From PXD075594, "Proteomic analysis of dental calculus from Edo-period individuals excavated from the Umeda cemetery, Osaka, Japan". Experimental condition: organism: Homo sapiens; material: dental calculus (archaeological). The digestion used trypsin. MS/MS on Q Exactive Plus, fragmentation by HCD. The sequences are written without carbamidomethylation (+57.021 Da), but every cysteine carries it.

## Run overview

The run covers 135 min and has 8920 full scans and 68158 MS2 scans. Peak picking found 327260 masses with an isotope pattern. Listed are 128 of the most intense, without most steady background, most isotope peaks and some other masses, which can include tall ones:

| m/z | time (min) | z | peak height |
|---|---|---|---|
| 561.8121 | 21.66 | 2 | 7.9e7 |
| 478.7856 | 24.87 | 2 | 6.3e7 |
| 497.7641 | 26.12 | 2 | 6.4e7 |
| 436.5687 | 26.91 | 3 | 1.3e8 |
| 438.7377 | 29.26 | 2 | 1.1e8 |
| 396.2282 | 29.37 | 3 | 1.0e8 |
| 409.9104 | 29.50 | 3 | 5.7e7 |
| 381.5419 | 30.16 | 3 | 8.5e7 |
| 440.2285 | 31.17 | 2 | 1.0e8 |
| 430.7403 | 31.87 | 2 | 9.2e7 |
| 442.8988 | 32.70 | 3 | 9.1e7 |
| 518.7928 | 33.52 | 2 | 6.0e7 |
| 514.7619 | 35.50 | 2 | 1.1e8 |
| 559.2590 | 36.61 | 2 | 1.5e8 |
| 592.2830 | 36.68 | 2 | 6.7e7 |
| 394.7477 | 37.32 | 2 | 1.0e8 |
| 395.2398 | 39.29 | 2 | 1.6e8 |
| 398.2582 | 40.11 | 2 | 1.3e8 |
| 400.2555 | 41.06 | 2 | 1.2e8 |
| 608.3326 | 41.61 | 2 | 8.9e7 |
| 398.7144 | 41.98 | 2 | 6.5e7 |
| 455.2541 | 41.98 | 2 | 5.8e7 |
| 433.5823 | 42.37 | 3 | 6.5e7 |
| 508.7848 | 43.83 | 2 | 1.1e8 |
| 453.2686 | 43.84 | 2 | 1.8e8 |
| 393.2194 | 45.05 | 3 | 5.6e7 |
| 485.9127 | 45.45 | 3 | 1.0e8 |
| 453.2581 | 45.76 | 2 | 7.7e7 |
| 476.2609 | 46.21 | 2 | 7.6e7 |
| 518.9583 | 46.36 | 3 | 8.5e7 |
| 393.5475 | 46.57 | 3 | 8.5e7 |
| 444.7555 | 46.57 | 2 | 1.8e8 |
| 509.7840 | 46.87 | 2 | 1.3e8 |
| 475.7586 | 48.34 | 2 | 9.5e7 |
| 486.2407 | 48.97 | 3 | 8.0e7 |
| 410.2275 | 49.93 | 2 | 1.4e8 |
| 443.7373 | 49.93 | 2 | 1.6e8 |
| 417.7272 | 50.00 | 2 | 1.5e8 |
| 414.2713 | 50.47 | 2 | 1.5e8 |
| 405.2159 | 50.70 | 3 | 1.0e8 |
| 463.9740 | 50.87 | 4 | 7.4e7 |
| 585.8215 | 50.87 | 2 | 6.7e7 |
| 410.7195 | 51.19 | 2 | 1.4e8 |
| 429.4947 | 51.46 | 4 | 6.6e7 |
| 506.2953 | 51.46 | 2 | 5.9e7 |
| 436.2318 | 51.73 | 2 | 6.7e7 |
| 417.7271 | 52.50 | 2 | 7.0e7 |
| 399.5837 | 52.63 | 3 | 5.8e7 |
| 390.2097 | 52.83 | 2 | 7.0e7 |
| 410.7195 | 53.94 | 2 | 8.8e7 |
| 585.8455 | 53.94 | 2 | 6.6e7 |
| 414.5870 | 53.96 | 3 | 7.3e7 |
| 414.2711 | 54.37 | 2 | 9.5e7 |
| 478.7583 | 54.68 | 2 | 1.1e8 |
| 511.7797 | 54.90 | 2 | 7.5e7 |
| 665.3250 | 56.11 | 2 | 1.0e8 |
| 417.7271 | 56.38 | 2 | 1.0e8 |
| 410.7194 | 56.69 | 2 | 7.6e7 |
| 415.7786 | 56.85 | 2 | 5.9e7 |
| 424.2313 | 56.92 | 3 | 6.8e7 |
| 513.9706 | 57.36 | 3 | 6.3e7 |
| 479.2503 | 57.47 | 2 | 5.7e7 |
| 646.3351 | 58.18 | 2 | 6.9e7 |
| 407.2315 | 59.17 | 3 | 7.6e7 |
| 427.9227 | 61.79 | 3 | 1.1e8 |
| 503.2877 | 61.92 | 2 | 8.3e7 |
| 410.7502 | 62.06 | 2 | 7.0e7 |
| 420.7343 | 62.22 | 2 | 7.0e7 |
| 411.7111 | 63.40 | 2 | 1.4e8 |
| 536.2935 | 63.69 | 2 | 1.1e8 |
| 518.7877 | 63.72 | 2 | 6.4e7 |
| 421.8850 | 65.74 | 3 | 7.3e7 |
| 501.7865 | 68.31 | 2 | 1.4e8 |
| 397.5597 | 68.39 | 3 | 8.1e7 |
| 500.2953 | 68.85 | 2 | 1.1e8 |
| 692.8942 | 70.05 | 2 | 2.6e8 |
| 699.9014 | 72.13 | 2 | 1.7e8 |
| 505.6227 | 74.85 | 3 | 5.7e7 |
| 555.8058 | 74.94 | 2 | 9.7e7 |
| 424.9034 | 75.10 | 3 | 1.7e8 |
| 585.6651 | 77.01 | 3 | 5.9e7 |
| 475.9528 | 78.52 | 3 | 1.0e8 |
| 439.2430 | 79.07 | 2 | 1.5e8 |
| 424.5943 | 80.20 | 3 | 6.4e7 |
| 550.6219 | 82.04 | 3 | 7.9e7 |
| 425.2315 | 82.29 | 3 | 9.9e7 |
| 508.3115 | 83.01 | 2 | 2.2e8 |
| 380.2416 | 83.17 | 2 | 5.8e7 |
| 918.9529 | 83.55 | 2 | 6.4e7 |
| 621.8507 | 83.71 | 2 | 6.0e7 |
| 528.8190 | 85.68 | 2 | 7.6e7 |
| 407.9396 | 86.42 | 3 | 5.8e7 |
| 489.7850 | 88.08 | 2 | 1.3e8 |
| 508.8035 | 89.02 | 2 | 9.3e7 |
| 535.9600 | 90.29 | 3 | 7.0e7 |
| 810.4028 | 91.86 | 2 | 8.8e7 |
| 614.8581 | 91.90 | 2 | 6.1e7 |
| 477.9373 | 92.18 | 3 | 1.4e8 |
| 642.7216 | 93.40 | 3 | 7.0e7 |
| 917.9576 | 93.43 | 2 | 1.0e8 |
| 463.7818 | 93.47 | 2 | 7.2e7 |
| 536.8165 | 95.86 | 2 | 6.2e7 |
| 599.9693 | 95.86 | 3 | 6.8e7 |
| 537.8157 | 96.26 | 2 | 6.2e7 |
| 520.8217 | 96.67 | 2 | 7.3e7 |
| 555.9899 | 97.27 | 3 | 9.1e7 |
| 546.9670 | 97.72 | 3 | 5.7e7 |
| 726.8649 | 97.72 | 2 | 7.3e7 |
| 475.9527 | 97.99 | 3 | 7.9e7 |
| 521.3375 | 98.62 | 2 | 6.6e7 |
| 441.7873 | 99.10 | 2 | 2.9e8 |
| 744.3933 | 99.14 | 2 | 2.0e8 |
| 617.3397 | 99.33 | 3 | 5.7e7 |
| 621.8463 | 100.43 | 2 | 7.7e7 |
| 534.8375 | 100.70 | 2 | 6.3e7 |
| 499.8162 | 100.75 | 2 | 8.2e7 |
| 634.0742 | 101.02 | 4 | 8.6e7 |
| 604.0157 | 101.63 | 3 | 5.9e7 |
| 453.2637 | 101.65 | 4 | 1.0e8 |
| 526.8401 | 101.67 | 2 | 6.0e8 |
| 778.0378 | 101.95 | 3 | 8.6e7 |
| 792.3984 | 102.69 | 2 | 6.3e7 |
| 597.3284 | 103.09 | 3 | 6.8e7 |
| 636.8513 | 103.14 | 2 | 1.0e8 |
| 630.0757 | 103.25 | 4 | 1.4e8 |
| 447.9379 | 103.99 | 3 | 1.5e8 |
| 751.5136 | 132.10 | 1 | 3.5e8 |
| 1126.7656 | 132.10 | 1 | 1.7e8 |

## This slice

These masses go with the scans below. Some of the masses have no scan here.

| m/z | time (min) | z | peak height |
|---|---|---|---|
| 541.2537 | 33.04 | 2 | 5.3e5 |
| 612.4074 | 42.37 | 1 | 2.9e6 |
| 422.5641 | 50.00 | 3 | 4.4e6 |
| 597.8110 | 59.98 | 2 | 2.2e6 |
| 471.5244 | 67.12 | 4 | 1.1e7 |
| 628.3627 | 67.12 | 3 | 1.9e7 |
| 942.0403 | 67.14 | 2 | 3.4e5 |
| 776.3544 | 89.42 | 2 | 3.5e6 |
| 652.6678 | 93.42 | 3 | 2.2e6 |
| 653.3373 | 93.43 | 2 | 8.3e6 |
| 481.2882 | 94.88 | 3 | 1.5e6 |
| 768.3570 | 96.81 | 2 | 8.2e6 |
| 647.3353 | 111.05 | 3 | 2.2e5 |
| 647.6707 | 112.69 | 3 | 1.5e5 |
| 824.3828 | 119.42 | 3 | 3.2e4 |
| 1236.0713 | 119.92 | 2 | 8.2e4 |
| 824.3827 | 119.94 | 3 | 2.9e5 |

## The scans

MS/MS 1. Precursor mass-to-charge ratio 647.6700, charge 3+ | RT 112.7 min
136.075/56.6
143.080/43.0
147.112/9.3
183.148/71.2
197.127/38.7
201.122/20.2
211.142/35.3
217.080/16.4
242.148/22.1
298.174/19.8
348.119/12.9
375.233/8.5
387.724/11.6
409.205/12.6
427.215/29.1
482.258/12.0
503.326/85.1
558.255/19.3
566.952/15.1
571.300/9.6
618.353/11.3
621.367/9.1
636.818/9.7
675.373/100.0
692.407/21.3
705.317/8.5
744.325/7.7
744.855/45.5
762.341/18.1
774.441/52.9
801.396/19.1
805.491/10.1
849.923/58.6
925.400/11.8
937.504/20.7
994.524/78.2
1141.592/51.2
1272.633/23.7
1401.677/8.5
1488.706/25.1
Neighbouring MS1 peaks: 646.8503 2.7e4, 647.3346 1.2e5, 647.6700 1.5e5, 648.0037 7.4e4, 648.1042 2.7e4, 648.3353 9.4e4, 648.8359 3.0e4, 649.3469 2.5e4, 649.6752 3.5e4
Candidate sequences:
  AAVPLSEMFGYVGDLRSK picked at isotope +1 | 0.99
Peaks accounted for: [(136.075, "immonium Y"), (143.080, "b2"), (147.112, "y1"), (183.148, "internal PL-CO"), (197.127, "internal VP"), (201.122, "internal LS"), (211.142, "internal PL"), (217.080, "internal SE"), (242.148, "b3"), (298.174, "internal PLS"), (348.119, "internal SEM"), (387.724, "y7++"), (427.215, "internal PLSE"), (503.326, "y4"), (558.255, "internal PLSEM"), (566.952, "y15+++"), (571.300, "y10++"), (618.353, "y5"), (636.818, "y11++"), (675.373, "y6"), (744.855, "y13++"), (774.441, "y7"), (801.396, "y14++"), (849.923, "y15++"), (937.504, "y8"), (994.524, "y9"), (1141.592, "y10"), (1272.633, "y11"), (1401.677, "y12"), (1488.706, "y13")]

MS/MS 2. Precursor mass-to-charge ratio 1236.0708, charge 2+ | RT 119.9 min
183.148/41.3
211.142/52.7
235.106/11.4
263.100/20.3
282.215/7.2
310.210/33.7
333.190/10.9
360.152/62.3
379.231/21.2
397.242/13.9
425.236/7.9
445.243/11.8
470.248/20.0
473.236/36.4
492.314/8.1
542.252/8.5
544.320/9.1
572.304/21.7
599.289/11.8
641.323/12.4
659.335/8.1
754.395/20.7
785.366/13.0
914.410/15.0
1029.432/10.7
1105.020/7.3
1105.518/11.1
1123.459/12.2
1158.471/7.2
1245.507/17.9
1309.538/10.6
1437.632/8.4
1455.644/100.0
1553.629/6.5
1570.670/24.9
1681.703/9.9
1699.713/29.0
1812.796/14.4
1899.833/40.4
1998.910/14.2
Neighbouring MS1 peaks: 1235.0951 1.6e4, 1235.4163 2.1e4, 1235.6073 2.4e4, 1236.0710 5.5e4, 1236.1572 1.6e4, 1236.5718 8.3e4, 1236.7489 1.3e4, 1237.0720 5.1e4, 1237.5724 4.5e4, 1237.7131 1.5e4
Candidate sequences:
  DFPIVSIEDPLSEDEWEHWK | 0.99
Peaks accounted for: [(183.148, "internal PI-CO"), (211.142, "internal PI"), (235.106, "a2"), (263.100, "b2"), (310.210, "internal PIV"), (333.190, "y2"), (360.152, "b3"), (397.242, "internal PIVS"), (445.243, "a4"), (470.248, "y3"), (473.236, "b4"), (572.304, "b5"), (599.289, "y4"), (641.323, "b6-H2O"), (659.335, "b6"), (785.366, "y5"), (914.410, "y6"), (1029.432, "y7"), (1105.020, "y18++"), (1105.518, "y18++ isotope"), (1158.471, "y8"), (1245.507, "y9"), (1437.632, "y11-H2O"), (1455.644, "y11"), (1553.629, "y12-NH3"), (1570.670, "y12"), (1681.703, "y13-H2O"), (1699.713, "y13"), (1812.796, "y14"), (1899.833, "y15"), (1998.910, "y16")]

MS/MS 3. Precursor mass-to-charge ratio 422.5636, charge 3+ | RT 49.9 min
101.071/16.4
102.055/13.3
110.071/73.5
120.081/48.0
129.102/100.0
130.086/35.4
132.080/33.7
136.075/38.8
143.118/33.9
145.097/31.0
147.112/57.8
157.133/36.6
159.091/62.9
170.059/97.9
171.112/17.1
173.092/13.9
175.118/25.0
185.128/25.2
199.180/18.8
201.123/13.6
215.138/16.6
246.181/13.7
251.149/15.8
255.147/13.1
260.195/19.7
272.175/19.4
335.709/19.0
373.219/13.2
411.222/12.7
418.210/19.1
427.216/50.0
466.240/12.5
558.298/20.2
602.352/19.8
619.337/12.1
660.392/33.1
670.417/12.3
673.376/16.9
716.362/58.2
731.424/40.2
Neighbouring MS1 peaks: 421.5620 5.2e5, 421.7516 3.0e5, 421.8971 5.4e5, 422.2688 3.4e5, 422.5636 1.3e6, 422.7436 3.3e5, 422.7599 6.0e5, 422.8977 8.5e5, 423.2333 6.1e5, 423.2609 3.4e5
Candidate sequences:
  WILHGTGQTRP | 0.99
Peaks accounted for: [(101.071, "immonium Q"), (110.071, "immonium H"), (159.091, "immonium W"), (255.147, "y2-NH3"), (272.175, "y2"), (373.219, "y3"), (418.210, "y8-H2O++"), (427.216, "y8++"), (558.298, "y5"), (716.362, "y7")]

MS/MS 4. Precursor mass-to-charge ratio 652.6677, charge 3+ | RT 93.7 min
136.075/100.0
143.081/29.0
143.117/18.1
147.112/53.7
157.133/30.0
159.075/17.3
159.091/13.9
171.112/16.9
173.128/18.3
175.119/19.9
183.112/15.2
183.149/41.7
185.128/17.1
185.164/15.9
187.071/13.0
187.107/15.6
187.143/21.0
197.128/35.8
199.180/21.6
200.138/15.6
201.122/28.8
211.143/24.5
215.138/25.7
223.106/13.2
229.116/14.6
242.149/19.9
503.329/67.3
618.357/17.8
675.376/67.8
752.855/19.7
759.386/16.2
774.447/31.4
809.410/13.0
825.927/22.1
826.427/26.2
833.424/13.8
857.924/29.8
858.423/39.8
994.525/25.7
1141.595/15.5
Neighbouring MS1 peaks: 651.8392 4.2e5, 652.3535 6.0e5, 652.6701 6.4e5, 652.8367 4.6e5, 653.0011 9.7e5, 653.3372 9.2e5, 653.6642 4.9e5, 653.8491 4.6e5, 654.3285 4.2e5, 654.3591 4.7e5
Candidate sequences:
  AAVPLSEM(+15.99)FGYVGDLRSK | 0.99
Peaks accounted for: [(136.075, "immonium Y"), (143.081, "b2"), (143.117, "internal AV-CO"), (147.112, "y1"), (171.112, "internal AV"), (173.128, "internal LS-CO"), (183.112, "internal LS-H2O"), (183.149, "internal PL-CO"), (197.128, "internal VP"), (201.122, "internal LS"), (211.143, "internal PL"), (229.116, "internal DL"), (242.149, "b3"), (503.329, "y4"), (618.357, "y5"), (675.376, "y6"), (752.855, "y13++"), (774.447, "y7"), (825.927, "y15-CH4SO++"), (826.427, "y15-CH4SO++ isotope"), (857.924, "y15++"), (858.423, "y15++ isotope"), (994.525, "y9"), (1141.595, "y10")]

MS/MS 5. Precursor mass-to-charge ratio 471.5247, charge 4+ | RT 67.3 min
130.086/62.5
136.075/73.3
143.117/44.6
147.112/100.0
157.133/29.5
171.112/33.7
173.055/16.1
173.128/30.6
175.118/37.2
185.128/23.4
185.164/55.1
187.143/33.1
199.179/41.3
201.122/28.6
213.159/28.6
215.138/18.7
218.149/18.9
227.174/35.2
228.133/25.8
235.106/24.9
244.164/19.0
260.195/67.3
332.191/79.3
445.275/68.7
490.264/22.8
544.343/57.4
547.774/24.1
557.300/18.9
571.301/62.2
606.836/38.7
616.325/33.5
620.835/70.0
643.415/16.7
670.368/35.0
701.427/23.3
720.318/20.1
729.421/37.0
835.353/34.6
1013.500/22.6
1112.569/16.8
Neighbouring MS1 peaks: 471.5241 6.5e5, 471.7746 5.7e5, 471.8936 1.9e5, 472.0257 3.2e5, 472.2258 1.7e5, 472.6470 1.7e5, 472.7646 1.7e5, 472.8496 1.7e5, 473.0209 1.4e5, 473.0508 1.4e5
Candidate sequences:
  KVAEAPERPYVVVLGGAK | 0.90
Peaks accounted for: [(130.086, "y1-NH3"), (136.075, "immonium Y"), (143.117, "internal VA-CO"), (147.112, "y1"), (171.112, "internal VA"), (185.164, "internal VL-CO"), (201.122, "y2-NH3"), (213.159, "internal VL"), (218.149, "y2"), (228.133, "internal LGG"), (332.191, "y4"), (445.275, "y5"), (544.343, "y6"), (571.301, "b10++"), (620.835, "b11++"), (643.415, "y7"), (670.368, "b12++")]

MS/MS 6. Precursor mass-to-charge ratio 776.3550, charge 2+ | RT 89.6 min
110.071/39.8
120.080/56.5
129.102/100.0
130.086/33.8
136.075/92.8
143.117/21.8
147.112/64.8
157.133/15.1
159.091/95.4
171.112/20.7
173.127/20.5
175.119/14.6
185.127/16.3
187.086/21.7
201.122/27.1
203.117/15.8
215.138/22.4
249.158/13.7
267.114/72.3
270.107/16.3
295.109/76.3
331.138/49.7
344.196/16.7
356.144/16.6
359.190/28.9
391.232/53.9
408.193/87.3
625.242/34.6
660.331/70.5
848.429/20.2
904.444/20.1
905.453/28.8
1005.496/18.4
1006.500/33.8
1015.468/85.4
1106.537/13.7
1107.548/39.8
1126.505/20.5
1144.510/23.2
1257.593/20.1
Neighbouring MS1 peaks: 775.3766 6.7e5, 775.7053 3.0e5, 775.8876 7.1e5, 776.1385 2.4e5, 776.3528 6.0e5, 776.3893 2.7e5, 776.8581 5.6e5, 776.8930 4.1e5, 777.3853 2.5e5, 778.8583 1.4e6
Candidate sequences:
  M(+15.99)FIEPEEPGDPFK | 0.99
Peaks accounted for: [(120.080, "immonium F"), (129.102, "y1-H2O"), (130.086, "y1-NH3"), (147.112, "y1"), (267.114, "a2"), (270.107, "internal PGD"), (295.109, "b2"), (344.196, "b3-CH4SO"), (356.144, "internal EPE"), (391.232, "y3"), (408.193, "b3"), (625.242, "internal PEEPGD"), (660.331, "y6"), (1015.468, "y9"), (1126.505, "y10-H2O"), (1144.510, "y10"), (1257.593, "y11")]

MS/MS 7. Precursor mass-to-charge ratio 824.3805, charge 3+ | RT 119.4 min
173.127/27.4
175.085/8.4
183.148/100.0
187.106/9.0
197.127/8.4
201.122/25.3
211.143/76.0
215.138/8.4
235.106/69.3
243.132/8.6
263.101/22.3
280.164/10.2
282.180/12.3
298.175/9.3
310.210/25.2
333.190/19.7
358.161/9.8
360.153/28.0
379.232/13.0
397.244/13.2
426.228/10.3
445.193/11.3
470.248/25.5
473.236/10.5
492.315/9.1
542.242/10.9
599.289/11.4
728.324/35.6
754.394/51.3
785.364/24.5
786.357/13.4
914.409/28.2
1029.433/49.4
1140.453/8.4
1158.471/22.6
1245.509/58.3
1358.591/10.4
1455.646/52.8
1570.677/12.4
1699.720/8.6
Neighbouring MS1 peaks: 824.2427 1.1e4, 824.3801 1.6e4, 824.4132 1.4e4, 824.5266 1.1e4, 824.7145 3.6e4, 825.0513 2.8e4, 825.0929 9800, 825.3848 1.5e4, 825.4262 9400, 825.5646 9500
The same neutral mass as scan 2, in a different charge state. Shared peaks include scan 2's y5, y6, y7, y8, y9, y11, y12 and y13.
Candidate sequences:
  DFPIVSIEDPLSEDEWEHWK | 0.90
Peaks accounted for: [(173.127, "internal SI-CO"), (183.148, "internal PI-CO"), (187.106, "internal VS"), (201.122, "internal SI"), (211.143, "internal PI"), (215.138, "internal IE-CO"), (235.106, "a2"), (243.132, "internal IE"), (263.101, "b2"), (280.164, "internal PLS-H2O"), (298.175, "internal PLS"), (310.210, "internal PIV"), (333.190, "y2"), (358.161, "internal IED"), (360.153, "b3"), (397.244, "internal PIVS"), (445.193, "internal SIED"), (470.248, "y3"), (473.236, "b4"), (542.242, "internal PLSED"), (599.289, "y4"), (728.324, "y11++"), (785.364, "y5"), (914.409, "y6"), (1029.433, "y7"), (1158.471, "y8"), (1245.509, "y9"), (1358.591, "y10"), (1455.646, "y11"), (1570.677, "y12"), (1699.720, "y13")]

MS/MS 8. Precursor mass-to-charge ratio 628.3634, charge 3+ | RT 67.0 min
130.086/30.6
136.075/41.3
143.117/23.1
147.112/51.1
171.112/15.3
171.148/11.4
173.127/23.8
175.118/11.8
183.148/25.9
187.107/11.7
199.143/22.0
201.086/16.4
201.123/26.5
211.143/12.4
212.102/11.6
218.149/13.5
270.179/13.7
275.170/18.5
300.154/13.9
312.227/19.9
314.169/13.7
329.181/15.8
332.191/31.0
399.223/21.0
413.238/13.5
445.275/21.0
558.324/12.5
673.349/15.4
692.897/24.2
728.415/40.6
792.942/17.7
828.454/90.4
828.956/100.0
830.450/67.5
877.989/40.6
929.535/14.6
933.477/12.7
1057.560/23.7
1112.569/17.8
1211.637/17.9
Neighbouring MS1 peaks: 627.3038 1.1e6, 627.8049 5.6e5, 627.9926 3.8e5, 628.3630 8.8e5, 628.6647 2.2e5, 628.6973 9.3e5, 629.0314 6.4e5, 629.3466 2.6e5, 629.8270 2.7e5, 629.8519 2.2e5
The same neutral mass as scan 5, at another charge and at about the same time. Recurring here: that scan's y1, y2, y4 and y5.
Candidate sequences:
  KVAEAPERPYVVVLGGAK | 0.99
Peaks accounted for: [(130.086, "y1-NH3"), (136.075, "immonium Y"), (143.117, "internal VA-CO"), (147.112, "y1"), (171.112, "internal VA"), (171.148, "internal VV-CO"), (199.143, "internal VV"), (201.086, "internal AE"), (201.123, "y2-NH3"), (211.143, "b2-NH3"), (218.149, "y2"), (270.179, "internal VLG"), (275.170, "y3"), (300.154, "internal VAE"), (312.227, "internal VVL"), (332.191, "y4"), (445.275, "y5"), (558.324, "internal PYVVV"), (692.897, "y13++"), (728.415, "y14++"), (792.942, "y15++"), (828.454, "y16++"), (828.956, "y16++ isotope"), (877.989, "y17++")]

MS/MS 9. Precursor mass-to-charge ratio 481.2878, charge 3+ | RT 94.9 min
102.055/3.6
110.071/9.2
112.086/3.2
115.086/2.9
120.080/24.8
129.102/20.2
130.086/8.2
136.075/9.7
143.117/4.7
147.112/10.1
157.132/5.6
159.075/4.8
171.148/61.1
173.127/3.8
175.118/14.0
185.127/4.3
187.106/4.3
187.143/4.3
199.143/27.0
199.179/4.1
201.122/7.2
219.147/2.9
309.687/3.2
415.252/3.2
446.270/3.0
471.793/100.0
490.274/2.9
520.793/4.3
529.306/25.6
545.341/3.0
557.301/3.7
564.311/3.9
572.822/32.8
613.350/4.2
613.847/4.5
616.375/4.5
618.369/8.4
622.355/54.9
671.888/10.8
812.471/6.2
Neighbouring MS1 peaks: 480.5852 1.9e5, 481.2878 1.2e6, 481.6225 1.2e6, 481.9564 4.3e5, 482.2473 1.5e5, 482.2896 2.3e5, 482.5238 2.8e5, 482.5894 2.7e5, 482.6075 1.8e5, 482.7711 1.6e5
Candidate sequences:
  VVVSN(+0.98)LGRAVGLTR | 0.99
Peaks accounted for: [(112.086, "immonium R-NH3"), (171.148, "a2"), (175.118, "y1"), (187.106, "internal VS"), (199.143, "b2"), (415.252, "y8++"), (446.270, "y4"), (471.793, "y9++"), (490.274, "b10-NH3++"), (520.793, "y10-NH3++"), (529.306, "y10++"), (545.341, "y5"), (564.311, "y11-NH3++"), (572.822, "y11++"), (613.350, "b6"), (613.847, "y12-NH3++"), (616.375, "y6"), (622.355, "y12++"), (671.888, "y13++"), (812.471, "y8-NH3")]

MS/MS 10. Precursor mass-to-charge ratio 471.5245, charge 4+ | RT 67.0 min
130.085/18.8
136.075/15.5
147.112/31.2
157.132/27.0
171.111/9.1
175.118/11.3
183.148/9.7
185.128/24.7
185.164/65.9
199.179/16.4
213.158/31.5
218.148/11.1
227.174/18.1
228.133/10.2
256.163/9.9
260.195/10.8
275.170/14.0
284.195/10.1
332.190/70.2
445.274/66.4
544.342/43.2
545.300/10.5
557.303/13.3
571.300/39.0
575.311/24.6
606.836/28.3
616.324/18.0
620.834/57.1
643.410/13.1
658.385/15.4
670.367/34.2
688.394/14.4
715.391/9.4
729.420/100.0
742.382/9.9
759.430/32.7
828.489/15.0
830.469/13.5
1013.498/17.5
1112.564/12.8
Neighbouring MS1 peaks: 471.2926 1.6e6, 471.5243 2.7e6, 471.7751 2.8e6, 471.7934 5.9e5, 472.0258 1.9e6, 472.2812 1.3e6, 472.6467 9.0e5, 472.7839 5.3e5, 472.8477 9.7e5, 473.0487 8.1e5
The same neutral mass as scan 8, at another charge and at about the same time. Shared peaks include that scan's y1, y2, y3, y4 and y5.
Candidate sequences:
  KVAEAPERPYVVVLGGAK | 0.90
Peaks accounted for: [(130.085, "y1-NH3"), (136.075, "immonium Y"), (147.112, "y1"), (171.111, "internal VA"), (185.164, "internal VL-CO"), (213.158, "internal VL"), (218.148, "y2"), (228.133, "internal LGG"), (275.170, "y3"), (332.190, "y4"), (445.274, "y5"), (544.342, "y6"), (571.300, "b10++"), (620.834, "b11++"), (643.410, "y7"), (670.367, "b12++"), (742.382, "internal PERPYV")]

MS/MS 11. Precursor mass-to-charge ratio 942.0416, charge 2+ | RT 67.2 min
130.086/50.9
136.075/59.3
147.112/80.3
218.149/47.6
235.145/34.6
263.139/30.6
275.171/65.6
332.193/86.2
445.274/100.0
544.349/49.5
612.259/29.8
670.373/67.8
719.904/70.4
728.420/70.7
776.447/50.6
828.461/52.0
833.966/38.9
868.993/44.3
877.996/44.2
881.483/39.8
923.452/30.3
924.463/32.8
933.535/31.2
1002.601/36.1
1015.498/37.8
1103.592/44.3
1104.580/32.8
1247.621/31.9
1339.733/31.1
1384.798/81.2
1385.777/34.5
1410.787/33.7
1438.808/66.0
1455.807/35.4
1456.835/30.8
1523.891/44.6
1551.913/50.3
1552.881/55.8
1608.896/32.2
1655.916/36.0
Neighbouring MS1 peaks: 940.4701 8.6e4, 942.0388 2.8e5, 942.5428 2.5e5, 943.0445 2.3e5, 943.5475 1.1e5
Same neutral mass as scan 10, at another charge and at about the same time. The peaks in common include scan 10's b12++, y1, y2, y3, y4, y5 and y6.
Candidate sequences:
  KVAEAPERPYVVVLGGAK | 0.99
Peaks accounted for: [(130.086, "y1-NH3"), (136.075, "immonium Y"), (147.112, "y1"), (218.149, "y2"), (235.145, "internal YV-CO"), (263.139, "internal YV"), (275.171, "y3"), (332.193, "y4"), (445.274, "y5"), (544.349, "y6"), (670.373, "b12++"), (719.904, "b13++"), (728.420, "y14++"), (776.447, "b14++"), (828.461, "y16++"), (868.993, "b17++"), (877.996, "y17++"), (881.483, "b8"), (933.535, "precursor-NH3++"), (1002.601, "y10"), (1339.733, "b12"), (1384.798, "y13"), (1438.808, "b13"), (1523.891, "a14"), (1551.913, "b14"), (1608.896, "b15"), (1655.916, "y16")]

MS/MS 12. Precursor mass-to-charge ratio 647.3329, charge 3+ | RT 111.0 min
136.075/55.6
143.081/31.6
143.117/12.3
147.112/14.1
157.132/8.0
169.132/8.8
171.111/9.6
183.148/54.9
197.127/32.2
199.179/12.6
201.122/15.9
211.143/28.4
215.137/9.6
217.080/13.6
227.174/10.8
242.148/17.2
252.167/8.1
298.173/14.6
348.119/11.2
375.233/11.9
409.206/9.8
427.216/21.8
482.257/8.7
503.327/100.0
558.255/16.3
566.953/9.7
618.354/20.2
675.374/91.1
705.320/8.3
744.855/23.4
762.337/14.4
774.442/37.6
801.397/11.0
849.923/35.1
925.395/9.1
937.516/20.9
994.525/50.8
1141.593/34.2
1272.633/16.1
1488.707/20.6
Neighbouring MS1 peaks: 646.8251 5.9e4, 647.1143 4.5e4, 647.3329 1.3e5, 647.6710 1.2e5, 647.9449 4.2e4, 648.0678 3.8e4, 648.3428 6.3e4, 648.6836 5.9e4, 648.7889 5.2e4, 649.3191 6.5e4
Against scan 4, this peptide measures about 16.00 Da lighter. Shared peaks include that scan's b3, y1, y4, y5, y6, y7, y9 and y10. Moved by the same mass, divided by the ion's charge: that scan's y13++ to 744.855, y15++ to 849.923.
Candidate sequences:
  AAVPLSEMFGYVGDLRSK | 0.90
Peaks accounted for: [(136.075, "immonium Y"), (143.081, "b2"), (143.117, "internal AV-CO"), (147.112, "y1"), (169.132, "internal VP-CO"), (171.111, "internal AV"), (183.148, "internal PL-CO"), (197.127, "internal VP"), (201.122, "internal LS"), (211.143, "internal PL"), (217.080, "internal SE"), (242.148, "b3"), (252.167, "y4++"), (298.173, "internal PLS"), (348.119, "internal SEM"), (427.216, "internal PLSE"), (503.327, "y4"), (558.255, "internal PLSEM"), (566.953, "y15+++"), (618.354, "y5"), (675.374, "y6"), (705.320, "internal PLSEMF"), (744.855, "y13++"), (774.442, "y7"), (801.397, "y14++"), (849.923, "y15++"), (994.525, "y9"), (1141.593, "y10"), (1272.633, "y11"), (1488.707, "y13")]

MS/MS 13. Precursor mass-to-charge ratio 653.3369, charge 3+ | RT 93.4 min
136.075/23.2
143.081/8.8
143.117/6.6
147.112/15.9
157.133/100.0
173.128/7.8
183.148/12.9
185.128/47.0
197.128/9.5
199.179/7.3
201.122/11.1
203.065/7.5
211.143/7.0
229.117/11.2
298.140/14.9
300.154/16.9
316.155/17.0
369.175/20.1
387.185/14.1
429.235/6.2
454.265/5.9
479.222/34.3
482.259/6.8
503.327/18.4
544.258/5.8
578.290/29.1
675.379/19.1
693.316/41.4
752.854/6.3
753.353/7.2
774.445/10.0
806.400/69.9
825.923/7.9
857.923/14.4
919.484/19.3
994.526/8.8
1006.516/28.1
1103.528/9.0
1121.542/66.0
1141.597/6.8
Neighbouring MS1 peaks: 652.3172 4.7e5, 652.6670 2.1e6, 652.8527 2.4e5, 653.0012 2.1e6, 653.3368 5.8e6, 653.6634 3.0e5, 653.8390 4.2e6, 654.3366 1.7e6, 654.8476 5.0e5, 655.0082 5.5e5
Candidate sequences:
  AAVPLSEM(+15.99)FGYVGDLRSK picked at isotope +2 | 0.99
Peaks accounted for: [(136.075, "immonium Y"), (143.081, "b2"), (147.112, "y1"), (503.327, "y4"), (675.379, "y6"), (752.854, "y13++"), (753.353, "y13++ isotope"), (774.445, "y7"), (825.923, "y15-CH4SO++"), (857.923, "y15++"), (994.526, "y9"), (1141.597, "y10")]

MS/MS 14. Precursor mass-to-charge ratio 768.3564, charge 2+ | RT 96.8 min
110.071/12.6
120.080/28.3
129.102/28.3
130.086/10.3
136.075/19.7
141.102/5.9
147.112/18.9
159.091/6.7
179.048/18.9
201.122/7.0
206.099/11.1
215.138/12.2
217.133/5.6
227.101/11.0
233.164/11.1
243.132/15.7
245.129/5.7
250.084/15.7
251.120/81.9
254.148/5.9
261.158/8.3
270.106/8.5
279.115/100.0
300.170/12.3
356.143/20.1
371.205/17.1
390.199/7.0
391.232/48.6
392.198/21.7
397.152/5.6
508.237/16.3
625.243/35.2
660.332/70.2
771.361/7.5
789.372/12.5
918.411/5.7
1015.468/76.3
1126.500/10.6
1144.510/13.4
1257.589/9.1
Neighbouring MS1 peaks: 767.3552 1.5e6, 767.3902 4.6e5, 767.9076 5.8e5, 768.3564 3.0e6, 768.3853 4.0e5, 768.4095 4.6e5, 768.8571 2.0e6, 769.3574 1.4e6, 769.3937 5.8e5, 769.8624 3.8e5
Compared with scan 6, this peptide measures about 16.00 Da lighter. Recurring here: that scan's y1, y3, y6, y9, y10 and y11. Shifted by that mass: that scan's b2 to 279.115, b3 to 392.198.
Candidate sequences:
  MFIEPEEPGDPFK | 0.99
Peaks accounted for: [(120.080, "immonium F"), (129.102, "y1-H2O"), (130.086, "y1-NH3"), (147.112, "y1"), (215.138, "internal IE-CO"), (217.133, "internal PF-CO"), (227.101, "internal EP"), (233.164, "internal FI-CO"), (243.132, "internal IE"), (245.129, "internal PF"), (251.120, "a2"), (261.158, "internal FI"), (270.106, "internal PGD"), (279.115, "b2"), (356.143, "internal EPE"), (390.199, "internal FIE"), (391.232, "y3"), (392.198, "b3"), (508.237, "y9++"), (625.243, "internal PEEPGD"), (660.332, "y6"), (771.361, "y7-H2O"), (789.372, "y7"), (918.411, "y8"), (1015.468, "y9"), (1126.500, "y10-H2O"), (1144.510, "y10"), (1257.589, "y11")]

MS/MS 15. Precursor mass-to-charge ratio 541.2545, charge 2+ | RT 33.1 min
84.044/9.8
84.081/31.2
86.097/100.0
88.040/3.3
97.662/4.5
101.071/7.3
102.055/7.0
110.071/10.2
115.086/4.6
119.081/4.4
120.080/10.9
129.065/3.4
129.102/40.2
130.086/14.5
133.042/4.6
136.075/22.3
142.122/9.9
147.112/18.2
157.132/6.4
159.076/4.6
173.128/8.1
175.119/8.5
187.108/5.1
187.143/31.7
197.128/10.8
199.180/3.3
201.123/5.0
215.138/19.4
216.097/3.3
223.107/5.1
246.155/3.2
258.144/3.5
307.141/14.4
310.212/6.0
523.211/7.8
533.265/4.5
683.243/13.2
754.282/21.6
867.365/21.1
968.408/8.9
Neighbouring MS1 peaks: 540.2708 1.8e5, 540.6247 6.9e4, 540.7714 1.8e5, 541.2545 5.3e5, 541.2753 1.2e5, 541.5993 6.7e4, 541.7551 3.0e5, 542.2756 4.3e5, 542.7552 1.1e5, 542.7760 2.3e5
Candidate sequences:
  ITLACSECK | 0.99
Peaks accounted for: [(84.044, "immonium E-H2O"), (84.081, "immonium K-NH3"), (86.097, "immonium L/I"), (102.055, "immonium E"), (129.102, "y1-H2O"), (130.086, "y1-NH3"), (133.042, "immonium C(cam)"), (147.112, "y1"), (187.143, "a2"), (197.128, "b2-H2O"), (215.138, "b2"), (307.141, "y2"), (310.212, "b3-H2O"), (523.211, "y4"), (683.243, "y5"), (754.282, "y6"), (867.365, "y7"), (968.408, "y8")]

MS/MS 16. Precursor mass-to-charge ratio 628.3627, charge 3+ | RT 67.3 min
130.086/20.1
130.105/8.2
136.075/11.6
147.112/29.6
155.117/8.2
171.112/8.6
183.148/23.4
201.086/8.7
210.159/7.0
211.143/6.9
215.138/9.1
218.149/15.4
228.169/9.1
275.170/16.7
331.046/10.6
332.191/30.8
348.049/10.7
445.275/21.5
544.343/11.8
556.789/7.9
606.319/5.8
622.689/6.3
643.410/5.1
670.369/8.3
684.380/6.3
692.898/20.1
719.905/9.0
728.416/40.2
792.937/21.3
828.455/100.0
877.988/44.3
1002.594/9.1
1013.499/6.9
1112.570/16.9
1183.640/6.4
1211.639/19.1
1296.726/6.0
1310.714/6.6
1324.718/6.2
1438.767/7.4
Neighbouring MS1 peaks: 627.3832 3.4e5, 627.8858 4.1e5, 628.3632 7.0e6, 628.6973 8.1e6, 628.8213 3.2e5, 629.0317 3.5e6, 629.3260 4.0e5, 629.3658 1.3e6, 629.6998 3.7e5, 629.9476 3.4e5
Same precursor as scan 8 and at about the same time. Recurring here: that scan's y3, y4, y5, y13++, y14++, y15++, y16++ and y17++.
Candidate sequences:
  KVAEAPERPYVVVLGGAK | 0.99
Peaks accounted for: [(130.086, "y1-NH3"), (136.075, "immonium Y"), (147.112, "y1"), (171.112, "internal VA"), (201.086, "internal AE"), (210.159, "b2-H2O"), (211.143, "b2-NH3"), (218.149, "y2"), (228.169, "b2"), (275.170, "y3"), (332.191, "y4"), (445.275, "y5"), (544.343, "y6"), (622.689, "precursor-NH3+++"), (643.410, "y7"), (670.369, "b12++"), (684.380, "y13-NH3++"), (692.898, "y13++"), (719.905, "b13++"), (728.416, "y14++"), (792.937, "y15++"), (828.455, "y16++"), (877.988, "y17++"), (1002.594, "y10")]

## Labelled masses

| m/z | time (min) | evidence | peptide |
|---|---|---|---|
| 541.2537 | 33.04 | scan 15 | ITLACSECK |
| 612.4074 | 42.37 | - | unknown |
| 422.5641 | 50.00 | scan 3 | WILHGTGQTRP |
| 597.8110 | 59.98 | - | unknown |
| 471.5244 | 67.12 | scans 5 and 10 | KVAEAPERPYVVVLGGAK |
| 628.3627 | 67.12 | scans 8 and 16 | KVAEAPERPYVVVLGGAK |
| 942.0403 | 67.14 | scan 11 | KVAEAPERPYVVVLGGAK |
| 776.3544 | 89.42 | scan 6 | M(+15.99)FIEPEEPGDPFK |
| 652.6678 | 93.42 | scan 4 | AAVPLSEM(+15.99)FGYVGDLRSK |
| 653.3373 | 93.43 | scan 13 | AAVPLSEM(+15.99)FGYVGDLRSK picked at isotope +2 |
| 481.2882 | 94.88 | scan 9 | VVVSN(+0.98)LGRAVGLTR |
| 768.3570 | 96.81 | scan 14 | MFIEPEEPGDPFK |
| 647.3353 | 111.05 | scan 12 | AAVPLSEMFGYVGDLRSK |
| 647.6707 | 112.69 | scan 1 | AAVPLSEMFGYVGDLRSK picked at isotope +1 |
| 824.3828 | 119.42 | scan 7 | DFPIVSIEDPLSEDEWEHWK |
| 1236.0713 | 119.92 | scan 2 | DFPIVSIEDPLSEDEWEHWK |
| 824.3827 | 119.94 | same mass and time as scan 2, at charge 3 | DFPIVSIEDPLSEDEWEHWK |